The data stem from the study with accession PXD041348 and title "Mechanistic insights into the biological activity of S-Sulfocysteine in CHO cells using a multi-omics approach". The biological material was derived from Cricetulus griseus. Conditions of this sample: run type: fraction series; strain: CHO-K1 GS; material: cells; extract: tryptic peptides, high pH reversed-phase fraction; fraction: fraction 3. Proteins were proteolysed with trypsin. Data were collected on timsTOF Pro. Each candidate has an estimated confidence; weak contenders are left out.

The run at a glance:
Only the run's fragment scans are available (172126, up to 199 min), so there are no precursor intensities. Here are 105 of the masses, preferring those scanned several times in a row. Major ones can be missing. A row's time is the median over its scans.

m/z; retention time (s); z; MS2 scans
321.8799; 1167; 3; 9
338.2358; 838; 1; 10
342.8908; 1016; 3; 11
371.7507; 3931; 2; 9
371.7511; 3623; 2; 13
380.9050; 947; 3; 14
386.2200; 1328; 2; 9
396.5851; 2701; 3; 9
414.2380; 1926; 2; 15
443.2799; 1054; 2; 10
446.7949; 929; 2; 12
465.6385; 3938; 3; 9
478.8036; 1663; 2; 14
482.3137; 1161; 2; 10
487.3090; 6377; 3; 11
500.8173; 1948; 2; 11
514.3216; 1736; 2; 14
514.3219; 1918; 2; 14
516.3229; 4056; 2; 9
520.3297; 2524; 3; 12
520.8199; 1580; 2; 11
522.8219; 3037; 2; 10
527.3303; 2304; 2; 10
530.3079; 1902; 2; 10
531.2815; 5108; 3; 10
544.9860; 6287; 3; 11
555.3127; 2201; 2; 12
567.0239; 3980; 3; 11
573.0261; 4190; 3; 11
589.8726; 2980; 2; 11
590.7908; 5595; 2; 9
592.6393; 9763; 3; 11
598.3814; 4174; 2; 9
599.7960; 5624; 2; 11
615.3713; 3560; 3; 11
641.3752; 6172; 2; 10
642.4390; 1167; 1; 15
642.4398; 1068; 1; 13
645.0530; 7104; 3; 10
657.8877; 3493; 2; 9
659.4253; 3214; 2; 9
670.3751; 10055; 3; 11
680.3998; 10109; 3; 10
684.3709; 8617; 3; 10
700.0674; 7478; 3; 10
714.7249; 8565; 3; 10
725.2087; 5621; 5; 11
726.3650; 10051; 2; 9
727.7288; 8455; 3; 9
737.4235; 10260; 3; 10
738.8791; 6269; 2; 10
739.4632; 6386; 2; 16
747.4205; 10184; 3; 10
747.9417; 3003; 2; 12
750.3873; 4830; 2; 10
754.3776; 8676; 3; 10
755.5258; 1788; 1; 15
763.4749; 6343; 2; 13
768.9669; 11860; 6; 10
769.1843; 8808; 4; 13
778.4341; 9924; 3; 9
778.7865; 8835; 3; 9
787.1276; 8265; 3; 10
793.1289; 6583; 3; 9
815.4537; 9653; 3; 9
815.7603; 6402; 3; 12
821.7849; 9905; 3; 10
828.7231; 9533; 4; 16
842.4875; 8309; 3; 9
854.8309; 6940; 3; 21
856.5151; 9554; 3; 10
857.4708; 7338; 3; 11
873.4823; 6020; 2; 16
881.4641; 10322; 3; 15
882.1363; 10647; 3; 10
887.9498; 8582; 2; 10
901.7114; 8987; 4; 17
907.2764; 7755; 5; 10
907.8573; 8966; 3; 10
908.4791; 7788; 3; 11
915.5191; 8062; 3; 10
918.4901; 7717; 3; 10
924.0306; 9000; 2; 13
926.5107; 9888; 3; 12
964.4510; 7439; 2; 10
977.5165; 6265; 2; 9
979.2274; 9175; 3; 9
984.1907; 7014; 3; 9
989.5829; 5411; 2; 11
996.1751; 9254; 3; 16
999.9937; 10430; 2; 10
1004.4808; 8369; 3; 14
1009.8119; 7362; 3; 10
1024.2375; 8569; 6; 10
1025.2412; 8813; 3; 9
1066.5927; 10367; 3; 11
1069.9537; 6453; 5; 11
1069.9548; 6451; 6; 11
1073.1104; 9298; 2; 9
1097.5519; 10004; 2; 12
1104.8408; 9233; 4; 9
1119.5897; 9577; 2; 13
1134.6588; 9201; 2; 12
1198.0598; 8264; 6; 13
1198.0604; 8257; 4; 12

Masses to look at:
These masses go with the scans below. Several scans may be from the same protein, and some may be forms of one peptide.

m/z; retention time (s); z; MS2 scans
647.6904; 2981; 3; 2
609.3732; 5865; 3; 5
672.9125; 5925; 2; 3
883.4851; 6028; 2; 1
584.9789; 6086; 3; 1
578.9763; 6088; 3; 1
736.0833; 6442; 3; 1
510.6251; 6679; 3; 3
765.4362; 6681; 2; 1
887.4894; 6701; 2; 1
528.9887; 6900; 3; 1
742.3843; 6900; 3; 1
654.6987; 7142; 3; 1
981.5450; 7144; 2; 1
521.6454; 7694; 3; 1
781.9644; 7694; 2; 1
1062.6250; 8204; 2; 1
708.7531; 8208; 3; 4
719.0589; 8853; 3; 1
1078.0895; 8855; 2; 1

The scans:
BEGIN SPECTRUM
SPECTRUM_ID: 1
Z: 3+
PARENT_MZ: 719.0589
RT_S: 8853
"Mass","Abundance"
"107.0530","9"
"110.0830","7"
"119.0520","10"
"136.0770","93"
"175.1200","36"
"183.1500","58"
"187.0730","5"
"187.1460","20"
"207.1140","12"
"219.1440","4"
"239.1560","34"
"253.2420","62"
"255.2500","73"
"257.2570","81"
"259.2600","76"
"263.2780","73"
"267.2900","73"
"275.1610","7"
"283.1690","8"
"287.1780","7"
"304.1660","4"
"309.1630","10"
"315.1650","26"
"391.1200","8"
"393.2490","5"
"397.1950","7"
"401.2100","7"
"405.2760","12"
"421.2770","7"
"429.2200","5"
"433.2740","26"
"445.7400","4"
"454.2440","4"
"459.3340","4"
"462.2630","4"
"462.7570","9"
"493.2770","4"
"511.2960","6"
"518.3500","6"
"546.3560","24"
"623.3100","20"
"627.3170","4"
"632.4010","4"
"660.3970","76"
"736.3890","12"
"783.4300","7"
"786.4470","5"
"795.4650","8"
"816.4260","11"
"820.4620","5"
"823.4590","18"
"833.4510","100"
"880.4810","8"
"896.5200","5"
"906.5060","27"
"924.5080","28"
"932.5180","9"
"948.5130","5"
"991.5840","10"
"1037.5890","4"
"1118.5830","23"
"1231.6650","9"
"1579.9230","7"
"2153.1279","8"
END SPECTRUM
Ions assigned:
y1 175.12
y5 623.31
y6 736.39
y7 833.45
y8 932.52
y10 1118.58
y11 1231.67
b1 433.27
b2 546.36
b3 660.40
b4 823.46
b5 924.51
b6 1037.59
y7-NH3 816.43
b5-H2O 906.51
a1 405.28
a3 632.40
a4 795.47
a5 896.52
immonium Y 136.08
Peptide call: [TMTpro]-QLNYTIGEVPISFVDR - confident, 99%

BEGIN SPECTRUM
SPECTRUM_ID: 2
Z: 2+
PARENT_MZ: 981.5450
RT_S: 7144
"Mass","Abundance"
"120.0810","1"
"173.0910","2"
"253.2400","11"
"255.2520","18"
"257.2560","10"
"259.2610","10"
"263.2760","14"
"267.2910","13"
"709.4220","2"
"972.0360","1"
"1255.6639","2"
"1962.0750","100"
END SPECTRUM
Ions assigned:
b3 709.42
parent 1962.08
immonium F 120.08
Peptide call: [TMTpro]-YQISAGDFPEVK[TMTpro] - possible, 50%

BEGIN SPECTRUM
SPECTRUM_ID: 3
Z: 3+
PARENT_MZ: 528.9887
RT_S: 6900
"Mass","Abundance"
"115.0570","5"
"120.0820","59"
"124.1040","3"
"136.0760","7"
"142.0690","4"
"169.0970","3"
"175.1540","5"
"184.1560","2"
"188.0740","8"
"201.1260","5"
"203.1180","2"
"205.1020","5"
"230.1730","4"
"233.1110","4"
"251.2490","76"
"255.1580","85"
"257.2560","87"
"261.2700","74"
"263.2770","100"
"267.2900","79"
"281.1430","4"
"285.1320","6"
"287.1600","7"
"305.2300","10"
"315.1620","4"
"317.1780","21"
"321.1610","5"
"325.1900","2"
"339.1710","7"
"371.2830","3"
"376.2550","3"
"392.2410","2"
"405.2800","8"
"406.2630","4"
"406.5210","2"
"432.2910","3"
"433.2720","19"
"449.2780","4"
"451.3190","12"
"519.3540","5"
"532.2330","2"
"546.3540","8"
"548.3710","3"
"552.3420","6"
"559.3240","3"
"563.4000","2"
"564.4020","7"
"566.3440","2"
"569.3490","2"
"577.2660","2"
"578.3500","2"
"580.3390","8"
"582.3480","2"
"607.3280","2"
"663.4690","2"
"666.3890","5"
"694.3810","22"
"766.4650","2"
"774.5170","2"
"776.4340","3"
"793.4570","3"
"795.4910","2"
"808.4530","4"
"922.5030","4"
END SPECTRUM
Ions assigned:
y1 451.32
y2 564.40
y3 663.47
b1 433.27
b2 580.34
b3 694.38
b4 793.46
a1 405.28
a2 552.34
a3 666.39
immonium F 120.08
Peptide call: [TMTpro]-QFNVEVLK[TMTpro] - confident, 99%

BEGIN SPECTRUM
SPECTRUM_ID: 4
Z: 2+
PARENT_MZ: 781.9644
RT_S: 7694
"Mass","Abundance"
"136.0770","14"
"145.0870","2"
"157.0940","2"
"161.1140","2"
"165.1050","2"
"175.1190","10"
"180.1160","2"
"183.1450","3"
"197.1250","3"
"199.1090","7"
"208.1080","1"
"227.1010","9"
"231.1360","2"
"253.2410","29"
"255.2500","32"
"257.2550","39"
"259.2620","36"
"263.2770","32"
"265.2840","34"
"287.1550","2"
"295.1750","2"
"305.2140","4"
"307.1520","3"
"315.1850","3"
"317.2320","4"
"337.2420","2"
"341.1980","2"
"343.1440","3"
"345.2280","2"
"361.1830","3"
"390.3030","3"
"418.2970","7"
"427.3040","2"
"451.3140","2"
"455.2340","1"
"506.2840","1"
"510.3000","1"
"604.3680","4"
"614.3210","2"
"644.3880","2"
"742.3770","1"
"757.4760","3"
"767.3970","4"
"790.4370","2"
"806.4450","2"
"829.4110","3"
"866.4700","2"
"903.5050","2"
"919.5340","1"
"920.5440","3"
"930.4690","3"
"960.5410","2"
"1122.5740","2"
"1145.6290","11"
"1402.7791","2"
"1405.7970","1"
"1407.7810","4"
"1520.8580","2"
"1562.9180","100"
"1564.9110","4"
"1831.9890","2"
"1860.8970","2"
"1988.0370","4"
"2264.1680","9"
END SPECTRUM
Ions assigned:
y1 175.12
y6 806.45
y7 919.53
y9 1145.63
b1 418.30
b3 644.39
b4 757.48
b5 920.54
a1 390.30
parent 1562.92
immonium Y 136.08
tag ion 305.21
Peptide call: [TMTpro]-LPEIYVQLQR - probable, 90%

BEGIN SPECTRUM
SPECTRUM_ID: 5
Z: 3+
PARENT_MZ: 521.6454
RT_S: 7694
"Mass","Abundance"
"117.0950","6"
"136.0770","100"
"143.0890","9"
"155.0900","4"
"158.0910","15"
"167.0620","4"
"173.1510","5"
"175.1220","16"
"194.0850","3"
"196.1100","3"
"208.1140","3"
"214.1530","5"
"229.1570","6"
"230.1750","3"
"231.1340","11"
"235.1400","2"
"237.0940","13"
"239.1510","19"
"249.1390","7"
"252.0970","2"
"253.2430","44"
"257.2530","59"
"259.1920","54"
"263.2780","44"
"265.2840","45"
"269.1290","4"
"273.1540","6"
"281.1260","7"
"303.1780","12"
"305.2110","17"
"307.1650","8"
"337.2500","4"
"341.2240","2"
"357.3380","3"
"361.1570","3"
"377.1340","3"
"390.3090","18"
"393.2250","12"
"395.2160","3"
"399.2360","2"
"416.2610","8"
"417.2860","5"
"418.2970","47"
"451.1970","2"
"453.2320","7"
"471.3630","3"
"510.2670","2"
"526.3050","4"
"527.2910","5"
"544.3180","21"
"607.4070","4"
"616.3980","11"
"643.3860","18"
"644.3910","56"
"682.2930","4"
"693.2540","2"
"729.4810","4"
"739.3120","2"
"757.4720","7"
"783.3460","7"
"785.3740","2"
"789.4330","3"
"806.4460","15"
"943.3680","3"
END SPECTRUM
Same neutral mass as scan 4, in a different charge state and at about the same time. Recurring here: scan 4's b1, b3, b4, y1 and y6.
Ions assigned:
y1 175.12
y2 303.18
y3 416.26
y4 544.32
y5 643.39
y6 806.45
b1 418.30
b3 644.39
b4 757.47
y1-NH3 158.09
y3-NH3 399.24
y4-H2O 526.31
y4-NH3 527.29
y6-NH3 789.43
y6-NH3 2+ 395.22
a1 390.31
a3 616.40
a4 729.48
immonium Y 136.08
tag ion 305.21
Peptide call: [TMTpro]-LPEIYVQLQR - confident, 99%

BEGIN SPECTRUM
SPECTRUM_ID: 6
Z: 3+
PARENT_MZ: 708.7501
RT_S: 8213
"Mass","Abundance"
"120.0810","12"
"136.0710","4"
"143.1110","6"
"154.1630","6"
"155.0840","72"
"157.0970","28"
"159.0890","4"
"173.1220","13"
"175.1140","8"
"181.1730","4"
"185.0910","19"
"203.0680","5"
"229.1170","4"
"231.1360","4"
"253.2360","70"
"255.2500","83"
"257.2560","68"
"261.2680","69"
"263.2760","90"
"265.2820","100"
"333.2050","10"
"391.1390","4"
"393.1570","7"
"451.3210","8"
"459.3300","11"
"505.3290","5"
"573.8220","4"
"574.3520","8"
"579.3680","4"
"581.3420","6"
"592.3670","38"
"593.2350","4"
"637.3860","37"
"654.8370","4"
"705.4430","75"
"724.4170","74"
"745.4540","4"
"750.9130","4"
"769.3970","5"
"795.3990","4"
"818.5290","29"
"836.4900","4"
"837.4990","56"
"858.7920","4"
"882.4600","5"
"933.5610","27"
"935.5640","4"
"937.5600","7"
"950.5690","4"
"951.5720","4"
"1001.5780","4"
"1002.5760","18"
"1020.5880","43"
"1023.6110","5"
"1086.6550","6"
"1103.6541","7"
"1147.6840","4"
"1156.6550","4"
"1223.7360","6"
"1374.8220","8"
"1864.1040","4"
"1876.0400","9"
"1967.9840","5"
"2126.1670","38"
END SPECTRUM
Ions assigned:
y1 451.32
y3 637.39
y4 724.42
y5 837.50
y6 950.57
b2 505.33
b3 592.37
b4 705.44
b5 818.53
b6 933.56
b7 1020.59
y8-H2O 1086.66
b3-H2O 574.35
b7-H2O 1002.58
b9-H2O 1156.66
y6 isotope 951.57
Peptide call: [TMTpro]-SISIIDSPGILSGEK[TMTpro] - confident, 99%

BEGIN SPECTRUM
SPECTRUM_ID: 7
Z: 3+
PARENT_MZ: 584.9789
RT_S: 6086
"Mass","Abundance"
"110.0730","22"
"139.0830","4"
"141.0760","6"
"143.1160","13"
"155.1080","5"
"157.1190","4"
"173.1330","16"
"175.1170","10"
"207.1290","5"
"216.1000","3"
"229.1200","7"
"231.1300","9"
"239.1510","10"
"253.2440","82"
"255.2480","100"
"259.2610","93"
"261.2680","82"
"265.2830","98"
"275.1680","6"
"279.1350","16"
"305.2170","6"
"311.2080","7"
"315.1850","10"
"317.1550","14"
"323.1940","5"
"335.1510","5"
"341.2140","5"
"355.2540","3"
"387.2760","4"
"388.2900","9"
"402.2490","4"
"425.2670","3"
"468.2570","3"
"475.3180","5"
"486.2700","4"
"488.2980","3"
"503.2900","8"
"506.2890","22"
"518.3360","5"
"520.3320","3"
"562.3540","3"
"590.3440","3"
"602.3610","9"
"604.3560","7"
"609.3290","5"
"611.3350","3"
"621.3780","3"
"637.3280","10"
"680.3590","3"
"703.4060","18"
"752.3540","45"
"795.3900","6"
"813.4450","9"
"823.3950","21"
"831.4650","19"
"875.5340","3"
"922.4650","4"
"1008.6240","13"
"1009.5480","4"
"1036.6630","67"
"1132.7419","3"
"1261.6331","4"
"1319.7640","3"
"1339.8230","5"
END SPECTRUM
Ions assigned:
y1 175.12
y4 402.25
y5 503.29
y6 602.36
y7 703.41
y8 831.47
b3 506.29
b4 637.33
b5 752.35
b6 823.40
b7 922.47
y5-NH3 486.27
y8-H2O 813.45
a4 609.33
Peptide call: [TMTpro]-SGGMDAVQTVTGGLR - confident, 99%

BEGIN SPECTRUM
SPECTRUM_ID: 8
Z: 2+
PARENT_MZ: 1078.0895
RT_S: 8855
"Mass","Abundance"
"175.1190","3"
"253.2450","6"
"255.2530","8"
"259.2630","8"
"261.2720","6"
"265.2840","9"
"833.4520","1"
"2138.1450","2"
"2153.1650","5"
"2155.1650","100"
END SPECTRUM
Ions assigned:
y1 175.12
y7 833.45
parent 2155.17
Peptide call: [TMTpro]-QLNYTIGEVPISFVDR - possible, 60%

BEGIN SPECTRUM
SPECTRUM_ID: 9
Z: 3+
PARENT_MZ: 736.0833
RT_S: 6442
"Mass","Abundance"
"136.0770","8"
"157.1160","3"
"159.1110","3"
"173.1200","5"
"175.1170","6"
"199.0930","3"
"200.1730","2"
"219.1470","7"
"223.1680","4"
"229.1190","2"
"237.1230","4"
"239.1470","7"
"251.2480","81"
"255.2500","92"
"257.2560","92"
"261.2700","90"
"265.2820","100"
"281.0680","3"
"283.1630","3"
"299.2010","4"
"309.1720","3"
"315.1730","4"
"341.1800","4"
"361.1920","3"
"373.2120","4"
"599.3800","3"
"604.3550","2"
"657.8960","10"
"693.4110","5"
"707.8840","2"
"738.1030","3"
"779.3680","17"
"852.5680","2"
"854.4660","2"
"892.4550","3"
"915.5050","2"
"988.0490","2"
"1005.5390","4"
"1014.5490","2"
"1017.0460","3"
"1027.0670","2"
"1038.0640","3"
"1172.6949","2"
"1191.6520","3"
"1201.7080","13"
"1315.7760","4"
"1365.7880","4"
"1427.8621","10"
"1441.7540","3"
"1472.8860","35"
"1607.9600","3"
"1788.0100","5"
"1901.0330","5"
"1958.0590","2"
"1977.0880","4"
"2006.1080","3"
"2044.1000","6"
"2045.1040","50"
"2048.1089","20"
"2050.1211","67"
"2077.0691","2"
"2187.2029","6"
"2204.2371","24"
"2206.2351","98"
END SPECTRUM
Ions assigned:
y1 175.12
y6 779.37
y7 892.46
y8 1005.54
y10 1191.65
b5 1201.71
b6 2+ 657.90
b7 1427.86
b9-H2O 1607.96
parent 2206.24
immonium Y 136.08
Peptide call: [TMTpro]-DK[TMTpro]YSVLLPTYNER - probable, 90%

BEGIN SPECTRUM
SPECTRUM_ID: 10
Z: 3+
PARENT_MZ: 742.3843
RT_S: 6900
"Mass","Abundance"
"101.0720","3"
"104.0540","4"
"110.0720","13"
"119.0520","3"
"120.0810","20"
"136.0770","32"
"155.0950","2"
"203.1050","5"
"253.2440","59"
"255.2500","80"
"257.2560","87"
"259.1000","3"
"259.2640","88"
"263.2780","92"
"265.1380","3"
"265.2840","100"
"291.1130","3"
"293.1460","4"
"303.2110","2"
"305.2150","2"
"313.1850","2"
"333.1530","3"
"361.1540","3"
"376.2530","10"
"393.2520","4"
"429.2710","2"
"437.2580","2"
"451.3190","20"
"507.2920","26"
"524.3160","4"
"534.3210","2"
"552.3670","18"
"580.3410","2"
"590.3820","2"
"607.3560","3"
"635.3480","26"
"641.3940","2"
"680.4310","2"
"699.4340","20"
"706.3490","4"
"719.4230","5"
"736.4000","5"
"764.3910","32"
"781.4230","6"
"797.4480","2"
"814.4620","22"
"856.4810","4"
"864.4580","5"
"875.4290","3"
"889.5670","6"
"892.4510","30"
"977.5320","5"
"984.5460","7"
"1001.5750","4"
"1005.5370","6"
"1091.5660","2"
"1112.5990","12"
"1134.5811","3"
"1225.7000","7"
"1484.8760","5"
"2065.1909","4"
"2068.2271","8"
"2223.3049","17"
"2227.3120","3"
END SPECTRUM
Ions assigned:
y1 451.32
y2 552.37
y3 699.43
y4 814.46
y5 977.53
y6 1091.57
b1 376.25
b2 507.29
b3 635.35
b4 764.39
b5 892.45
b6 1005.54
b7 1134.58
b5-NH3 875.43
a3 607.36
a4 736.40
a5 864.46
immonium Q 101.07
immonium M 104.05
immonium F 120.08
immonium Y 136.08
tag ion 305.22
Peptide call: [TMTpro]-AMQEQLENYDFTK[TMTpro] - confident, 99%
Looks chimeric with: [TMTpro]-TLAEHQQLIPLVEK[TMTpro] (3+, m/z 743.12): b3 590.38, b4 719.42, b5 856.48, y5 889.57, b6 984.55, b7 1112.60

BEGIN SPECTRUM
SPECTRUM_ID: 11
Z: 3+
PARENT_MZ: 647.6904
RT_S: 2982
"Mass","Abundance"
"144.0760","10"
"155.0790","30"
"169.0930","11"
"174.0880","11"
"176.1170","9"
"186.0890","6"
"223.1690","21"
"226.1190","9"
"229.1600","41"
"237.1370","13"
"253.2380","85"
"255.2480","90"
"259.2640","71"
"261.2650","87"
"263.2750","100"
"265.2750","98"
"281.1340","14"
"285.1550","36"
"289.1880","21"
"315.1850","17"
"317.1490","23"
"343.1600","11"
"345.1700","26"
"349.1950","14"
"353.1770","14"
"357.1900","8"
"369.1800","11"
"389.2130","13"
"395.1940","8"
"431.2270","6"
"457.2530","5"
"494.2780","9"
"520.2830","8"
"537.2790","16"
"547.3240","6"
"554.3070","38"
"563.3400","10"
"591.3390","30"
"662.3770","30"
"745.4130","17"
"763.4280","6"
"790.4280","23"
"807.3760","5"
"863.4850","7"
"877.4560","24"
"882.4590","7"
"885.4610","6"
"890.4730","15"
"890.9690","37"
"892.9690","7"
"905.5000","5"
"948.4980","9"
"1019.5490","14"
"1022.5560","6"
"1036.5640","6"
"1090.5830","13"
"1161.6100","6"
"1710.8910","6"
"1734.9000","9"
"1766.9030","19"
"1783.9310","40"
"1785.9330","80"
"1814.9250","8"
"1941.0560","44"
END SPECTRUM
Ions assigned:
y4 457.25
y5 554.31
y10 1036.56
y17 2+ 790.43
b4 591.34
b5 662.38
b6 763.43
b8 905.50
y5-NH3 537.28
y8-NH3 877.46
y9-NH3 948.50
y10-NH3 1019.55
y11-NH3 1090.58
y12-NH3 1161.61
b6-H2O 745.41
parent 1941.06
Peptide call: [TMTpro]-GASAATAAAASPRPPQGR - probable, 90%

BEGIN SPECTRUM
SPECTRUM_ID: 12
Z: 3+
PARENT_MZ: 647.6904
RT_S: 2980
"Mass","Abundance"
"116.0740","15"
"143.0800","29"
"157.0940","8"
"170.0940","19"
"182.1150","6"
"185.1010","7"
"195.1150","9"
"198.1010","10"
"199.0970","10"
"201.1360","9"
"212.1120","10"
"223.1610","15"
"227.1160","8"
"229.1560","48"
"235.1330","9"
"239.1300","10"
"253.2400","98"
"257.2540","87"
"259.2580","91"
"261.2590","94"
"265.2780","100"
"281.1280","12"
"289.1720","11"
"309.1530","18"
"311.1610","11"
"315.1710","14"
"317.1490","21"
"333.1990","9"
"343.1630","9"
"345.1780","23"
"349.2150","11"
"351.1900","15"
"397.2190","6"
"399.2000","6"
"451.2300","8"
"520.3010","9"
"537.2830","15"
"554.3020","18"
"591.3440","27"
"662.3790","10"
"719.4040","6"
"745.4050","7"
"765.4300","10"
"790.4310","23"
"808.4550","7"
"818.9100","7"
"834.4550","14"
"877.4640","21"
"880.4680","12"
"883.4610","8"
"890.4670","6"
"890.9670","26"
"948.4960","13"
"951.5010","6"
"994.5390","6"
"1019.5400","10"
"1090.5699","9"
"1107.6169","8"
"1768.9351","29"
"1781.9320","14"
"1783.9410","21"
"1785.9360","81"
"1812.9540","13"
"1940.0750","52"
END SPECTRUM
Same precursor as scan 11 and at about the same time. Shared peaks include scan 11's b4, b5, y5 and y17 2+.
Ions assigned:
y5 554.30
y11 1107.62
y17 2+ 790.43
b3 520.30
b4 591.34
b5 662.38
b7 834.46
y5-NH3 537.28
y8-NH3 877.46
y9-NH3 948.50
y10-NH3 1019.54
y11-NH3 1090.57
b6-H2O 745.41
Peptide call: [TMTpro]-GASAATAAAASPRPPQGR - probable, 90%

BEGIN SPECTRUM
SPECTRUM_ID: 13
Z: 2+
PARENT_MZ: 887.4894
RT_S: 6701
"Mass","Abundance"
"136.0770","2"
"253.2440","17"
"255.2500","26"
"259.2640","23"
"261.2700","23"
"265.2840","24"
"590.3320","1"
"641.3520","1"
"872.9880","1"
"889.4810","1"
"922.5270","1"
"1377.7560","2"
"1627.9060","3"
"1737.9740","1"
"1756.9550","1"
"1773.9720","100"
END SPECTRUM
Ions assigned:
y5 922.53
b4 590.33
y9-NH3 2+ 641.35
parent 1773.97
immonium Y 136.08
Peptide call: [TMTpro]-GNGGVYGWDLK[TMTpro] - possible, 60%

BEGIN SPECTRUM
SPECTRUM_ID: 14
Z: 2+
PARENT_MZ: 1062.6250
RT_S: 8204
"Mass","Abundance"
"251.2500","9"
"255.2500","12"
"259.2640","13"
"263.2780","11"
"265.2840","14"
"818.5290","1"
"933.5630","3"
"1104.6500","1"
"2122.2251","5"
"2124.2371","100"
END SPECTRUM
Ions assigned:
y8 1104.65
b5 818.53
b6 933.56
parent 2124.24
Peptide call: [TMTpro]-SISIIDSPGILSGEK[TMTpro] - possible, 60%

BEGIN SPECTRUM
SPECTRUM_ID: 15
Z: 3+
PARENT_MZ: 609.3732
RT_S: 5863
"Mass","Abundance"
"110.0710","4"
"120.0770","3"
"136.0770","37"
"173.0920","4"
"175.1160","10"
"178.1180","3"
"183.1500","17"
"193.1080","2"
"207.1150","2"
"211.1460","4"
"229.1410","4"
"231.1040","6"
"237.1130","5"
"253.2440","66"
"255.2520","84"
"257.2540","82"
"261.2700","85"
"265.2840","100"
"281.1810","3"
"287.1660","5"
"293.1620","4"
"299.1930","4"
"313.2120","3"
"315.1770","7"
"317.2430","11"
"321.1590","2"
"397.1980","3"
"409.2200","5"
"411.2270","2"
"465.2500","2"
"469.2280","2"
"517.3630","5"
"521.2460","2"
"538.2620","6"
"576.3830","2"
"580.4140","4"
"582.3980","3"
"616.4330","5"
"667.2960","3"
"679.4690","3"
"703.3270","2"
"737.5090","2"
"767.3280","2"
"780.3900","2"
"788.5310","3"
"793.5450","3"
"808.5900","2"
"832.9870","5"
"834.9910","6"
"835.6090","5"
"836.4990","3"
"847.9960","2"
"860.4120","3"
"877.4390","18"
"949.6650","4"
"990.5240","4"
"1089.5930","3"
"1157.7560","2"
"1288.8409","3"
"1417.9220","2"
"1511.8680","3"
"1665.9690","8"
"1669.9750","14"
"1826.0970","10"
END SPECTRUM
Ions assigned:
y1 175.12
y3 409.22
y4 538.26
y5 667.30
y6 780.39
y7 877.44
y8 990.52
y9 1089.59
b1 737.51
b3 949.67
b5 2+ 580.41
b6 1288.84
y2-NH3 321.16
y7-NH3 860.41
a2 808.59
parent 1826.10
immonium Y 136.08
Peptide call: [TMTpro]-K[TMTpro]VLPLEEAYR - probable, 90%

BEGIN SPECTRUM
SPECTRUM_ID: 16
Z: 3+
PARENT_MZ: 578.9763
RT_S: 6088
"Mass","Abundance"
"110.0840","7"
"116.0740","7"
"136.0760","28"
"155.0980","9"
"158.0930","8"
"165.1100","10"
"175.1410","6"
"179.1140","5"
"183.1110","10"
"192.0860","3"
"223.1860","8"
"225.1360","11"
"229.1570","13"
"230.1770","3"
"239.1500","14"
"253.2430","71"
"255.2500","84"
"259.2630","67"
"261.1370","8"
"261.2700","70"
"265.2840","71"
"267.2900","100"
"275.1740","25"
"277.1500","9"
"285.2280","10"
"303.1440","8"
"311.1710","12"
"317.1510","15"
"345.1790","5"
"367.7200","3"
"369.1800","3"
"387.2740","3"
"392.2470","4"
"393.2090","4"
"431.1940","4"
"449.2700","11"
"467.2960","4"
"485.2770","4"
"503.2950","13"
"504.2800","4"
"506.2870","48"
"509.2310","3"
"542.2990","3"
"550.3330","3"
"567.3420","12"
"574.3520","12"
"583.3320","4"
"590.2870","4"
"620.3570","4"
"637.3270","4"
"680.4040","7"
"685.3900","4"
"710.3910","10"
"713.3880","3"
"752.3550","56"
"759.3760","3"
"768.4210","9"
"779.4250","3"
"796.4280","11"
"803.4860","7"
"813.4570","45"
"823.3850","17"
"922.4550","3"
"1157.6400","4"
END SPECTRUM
Compared with scan 7, this peptide measures about 18.01 Da lighter. Shared peaks include that scan's b3, b4, b5, b6, b7 and y5. Moved by the same mass: scan 7's y7 to 685.39, y8 to 813.46.
Ions assigned:
y5 503.30
y7 685.39
y8 813.46
b1 392.25
b2 449.27
b3 506.29
b4 637.33
b5 752.36
b6 823.39
b7 922.46
y1-NH3 158.09
y5-H2O 485.28
y8-NH3 796.43
int VQT[Dehydrated] 311.17
Peptide call: [TMTpro]-SGGMDAVQT[Dehydrated]VTGGLR - probable, 85%

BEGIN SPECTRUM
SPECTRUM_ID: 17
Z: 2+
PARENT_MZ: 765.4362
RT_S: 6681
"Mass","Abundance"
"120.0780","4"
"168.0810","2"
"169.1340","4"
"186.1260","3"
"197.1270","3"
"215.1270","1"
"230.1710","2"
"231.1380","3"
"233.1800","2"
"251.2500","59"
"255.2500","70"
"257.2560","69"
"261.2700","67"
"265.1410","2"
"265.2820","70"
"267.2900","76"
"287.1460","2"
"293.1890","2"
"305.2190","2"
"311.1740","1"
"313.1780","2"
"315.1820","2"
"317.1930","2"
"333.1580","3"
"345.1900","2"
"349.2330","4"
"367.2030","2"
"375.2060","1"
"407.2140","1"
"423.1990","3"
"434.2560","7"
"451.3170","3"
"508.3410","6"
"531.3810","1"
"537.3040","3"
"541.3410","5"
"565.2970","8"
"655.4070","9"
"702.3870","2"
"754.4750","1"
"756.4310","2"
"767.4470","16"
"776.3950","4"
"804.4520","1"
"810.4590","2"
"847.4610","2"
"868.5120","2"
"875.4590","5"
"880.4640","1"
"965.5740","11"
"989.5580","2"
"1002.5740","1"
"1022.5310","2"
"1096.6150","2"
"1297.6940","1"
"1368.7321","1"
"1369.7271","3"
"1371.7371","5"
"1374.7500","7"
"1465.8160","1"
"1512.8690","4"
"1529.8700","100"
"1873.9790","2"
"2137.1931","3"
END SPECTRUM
Ions assigned:
y1 451.32
y2 508.34
y3 655.41
y4 754.48
y5 868.51
y6 965.57
y7 1096.62
b1 434.26
b2 565.30
b4 776.40
b5 875.46
b6 1022.53
a2 537.30
a5 847.46
parent-H2O 2+ 756.43
parent 1529.87
immonium F 120.08
Peptide call: [TMTpro]-EMPNVFGK[TMTpro] - probable, 90%

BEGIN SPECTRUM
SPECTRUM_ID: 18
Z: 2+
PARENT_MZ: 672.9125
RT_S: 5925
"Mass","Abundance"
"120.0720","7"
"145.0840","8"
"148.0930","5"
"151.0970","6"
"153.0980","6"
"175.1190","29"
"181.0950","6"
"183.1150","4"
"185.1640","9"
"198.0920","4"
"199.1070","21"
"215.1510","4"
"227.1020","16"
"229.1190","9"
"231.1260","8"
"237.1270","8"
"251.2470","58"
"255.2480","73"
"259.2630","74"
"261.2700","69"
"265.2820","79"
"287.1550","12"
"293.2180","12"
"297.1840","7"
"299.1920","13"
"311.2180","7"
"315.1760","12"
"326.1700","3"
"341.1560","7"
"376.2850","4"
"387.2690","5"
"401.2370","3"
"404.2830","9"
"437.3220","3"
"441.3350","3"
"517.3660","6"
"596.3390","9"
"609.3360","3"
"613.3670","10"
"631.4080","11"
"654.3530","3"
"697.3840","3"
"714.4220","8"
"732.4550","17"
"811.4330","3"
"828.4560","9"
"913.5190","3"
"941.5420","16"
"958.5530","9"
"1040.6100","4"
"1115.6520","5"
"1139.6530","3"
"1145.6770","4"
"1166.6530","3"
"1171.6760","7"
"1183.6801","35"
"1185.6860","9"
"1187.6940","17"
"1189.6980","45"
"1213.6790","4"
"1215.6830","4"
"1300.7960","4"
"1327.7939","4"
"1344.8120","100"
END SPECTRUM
Ions assigned:
y1 175.12
y3 387.27
y5 613.37
y6 714.42
y7 828.46
y8 941.54
b1 404.28
b2 517.37
b3 631.41
b4 732.46
b6 958.55
y5-NH3 596.34
y6-NH3 697.38
y7-NH3 811.43
a1 376.29
parent 1344.81
Peptide call: [TMTpro]-VINTPEVLR - confident, 99%

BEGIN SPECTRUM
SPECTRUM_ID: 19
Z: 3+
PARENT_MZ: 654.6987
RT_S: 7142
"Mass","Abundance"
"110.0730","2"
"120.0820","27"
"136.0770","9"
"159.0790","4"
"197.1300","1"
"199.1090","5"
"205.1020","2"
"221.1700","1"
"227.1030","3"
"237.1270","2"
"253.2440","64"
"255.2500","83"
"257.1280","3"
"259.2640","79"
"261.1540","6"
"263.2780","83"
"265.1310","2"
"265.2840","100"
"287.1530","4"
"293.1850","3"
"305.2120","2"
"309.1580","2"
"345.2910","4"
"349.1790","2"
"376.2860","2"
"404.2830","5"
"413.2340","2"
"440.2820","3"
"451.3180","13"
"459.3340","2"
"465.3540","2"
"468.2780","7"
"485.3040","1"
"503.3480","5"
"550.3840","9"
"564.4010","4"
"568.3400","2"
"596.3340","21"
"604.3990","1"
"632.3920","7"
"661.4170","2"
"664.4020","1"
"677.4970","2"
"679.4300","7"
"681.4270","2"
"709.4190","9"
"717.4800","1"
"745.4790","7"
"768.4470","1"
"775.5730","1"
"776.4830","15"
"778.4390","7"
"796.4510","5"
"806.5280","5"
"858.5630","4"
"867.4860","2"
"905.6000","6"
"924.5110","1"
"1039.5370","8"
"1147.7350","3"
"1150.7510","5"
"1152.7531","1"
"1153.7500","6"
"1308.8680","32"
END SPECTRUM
Ions assigned:
y1 451.32
y2 550.38
y3 679.43
y4 776.48
b1 468.28
b2 596.33
b3 709.42
b4 796.45
b5 867.49
b6 924.51
b7 1039.54
y3-H2O 661.42
b4-H2O 778.44
a1 440.28
a2 568.34
a3 681.43
immonium F 120.08
immonium Y 136.08
tag ion 305.21
Peptide call: [TMTpro]-YQISAGDFPEVK[TMTpro] - confident, 99%

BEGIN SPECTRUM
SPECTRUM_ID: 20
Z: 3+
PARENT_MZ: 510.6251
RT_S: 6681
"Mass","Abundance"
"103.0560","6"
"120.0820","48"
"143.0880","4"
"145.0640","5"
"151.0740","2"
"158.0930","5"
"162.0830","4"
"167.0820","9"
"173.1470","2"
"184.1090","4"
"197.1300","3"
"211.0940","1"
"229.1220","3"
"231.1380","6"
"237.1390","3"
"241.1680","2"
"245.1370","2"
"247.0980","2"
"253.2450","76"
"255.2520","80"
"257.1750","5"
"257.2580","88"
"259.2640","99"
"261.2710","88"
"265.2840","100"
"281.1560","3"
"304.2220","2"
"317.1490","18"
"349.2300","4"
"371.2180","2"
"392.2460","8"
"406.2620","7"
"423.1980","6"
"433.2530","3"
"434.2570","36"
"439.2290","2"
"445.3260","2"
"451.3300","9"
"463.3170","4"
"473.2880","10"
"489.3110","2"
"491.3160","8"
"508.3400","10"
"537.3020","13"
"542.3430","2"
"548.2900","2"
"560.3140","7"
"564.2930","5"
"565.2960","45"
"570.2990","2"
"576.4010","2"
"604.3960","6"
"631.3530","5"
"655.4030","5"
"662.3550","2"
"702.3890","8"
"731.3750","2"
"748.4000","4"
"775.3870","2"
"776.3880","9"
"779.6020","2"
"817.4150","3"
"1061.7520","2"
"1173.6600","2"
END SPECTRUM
Same neutral mass as scan 17, at another charge and at about the same time. Shared peaks include that scan's b1, b2, b4, y2 and y3.
Ions assigned:
y2 508.34
y3 655.40
b1 434.26
b2 565.30
b3 662.36
b4 776.39
y2-NH3 491.32
a1 406.26
a2 537.30
a4 748.40
immonium F 120.08
Peptide call: [TMTpro]-EMPNVFGK[TMTpro] - confident, 98%

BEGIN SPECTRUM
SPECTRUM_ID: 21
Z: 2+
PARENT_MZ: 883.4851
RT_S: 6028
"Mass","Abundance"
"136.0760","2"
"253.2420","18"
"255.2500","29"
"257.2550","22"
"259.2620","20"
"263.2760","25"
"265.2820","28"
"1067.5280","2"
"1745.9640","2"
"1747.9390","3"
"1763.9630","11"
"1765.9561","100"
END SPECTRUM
Ions assigned:
b6 1067.53
parent 1765.96
immonium Y 136.08
Peptide call: [TMTpro]-QLENYDFTK[TMTpro] - possible, 60%

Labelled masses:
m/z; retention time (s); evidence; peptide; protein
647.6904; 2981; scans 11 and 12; [TMTpro]-GASAATAAAASPRPPQGR; DPM1
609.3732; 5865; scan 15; [TMTpro]-K[TMTpro]VLPLEEAYR; Ehd4
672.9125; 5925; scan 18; [TMTpro]-VINTPEVLR; Ehd4
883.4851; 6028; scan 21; [TMTpro]-QLENYDFTK[TMTpro] (uncertain); Ehd4, if the peptide is right
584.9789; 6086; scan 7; [TMTpro]-SGGMDAVQTVTGGLR; Ehd4
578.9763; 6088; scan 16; [TMTpro]-SGGMDAVQT[Dehydrated]VTGGLR; Ehd4
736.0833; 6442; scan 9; [TMTpro]-DK[TMTpro]YSVLLPTYNER; DPM1
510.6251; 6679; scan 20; [TMTpro]-EMPNVFGK[TMTpro]; Ehd4
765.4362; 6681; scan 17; [TMTpro]-EMPNVFGK[TMTpro]; Ehd4
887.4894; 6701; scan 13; [TMTpro]-GNGGVYGWDLK[TMTpro] (uncertain); DPM1, if the peptide is right
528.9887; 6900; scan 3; [TMTpro]-QFNVEVLK[TMTpro]; Protein furry homolog (A0A061I5E8)
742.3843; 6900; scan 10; [TMTpro]-AMQEQLENYDFTK[TMTpro]; Ehd4
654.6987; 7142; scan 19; [TMTpro]-YQISAGDFPEVK[TMTpro]; Ehd4
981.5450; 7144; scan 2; [TMTpro]-YQISAGDFPEVK[TMTpro] (only a guess); Ehd4, if the peptide is right
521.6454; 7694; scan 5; [TMTpro]-LPEIYVQLQR; Ehd4
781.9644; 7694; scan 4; [TMTpro]-LPEIYVQLQR; Ehd4
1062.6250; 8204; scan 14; [TMTpro]-SISIIDSPGILSGEK[TMTpro] (uncertain); Ehd4, if the peptide is right
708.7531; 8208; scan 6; [TMTpro]-SISIIDSPGILSGEK[TMTpro]; Ehd4
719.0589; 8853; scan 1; [TMTpro]-QLNYTIGEVPISFVDR; DPM1
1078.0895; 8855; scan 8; [TMTpro]-QLNYTIGEVPISFVDR (uncertain); DPM1, if the peptide is right

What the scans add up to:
- Scans 1, 9, 11 and 12: 3 peptides of Dolichol-phosphate mannosyltransferase subunit 1 (DPM1, Q9WU83). These scans cover residues 9-26, 31-43 and 225-240 of its 266 residues. Scans 8 and 13 may belong here too.
- Scans 4, 5, 6, 7, 10, 15, 16, 17, 18, 19 and 20: 8 peptides of EH domain-containing protein 4 isoform X2 (Ehd4, A0A8C2N5J5). These scans cover residues 15-29, 35-44, 151-165, 246-254, 320-327, 338-347 and 349-373 of its 541 residues. Scans 2, 14 and 21 may belong here too.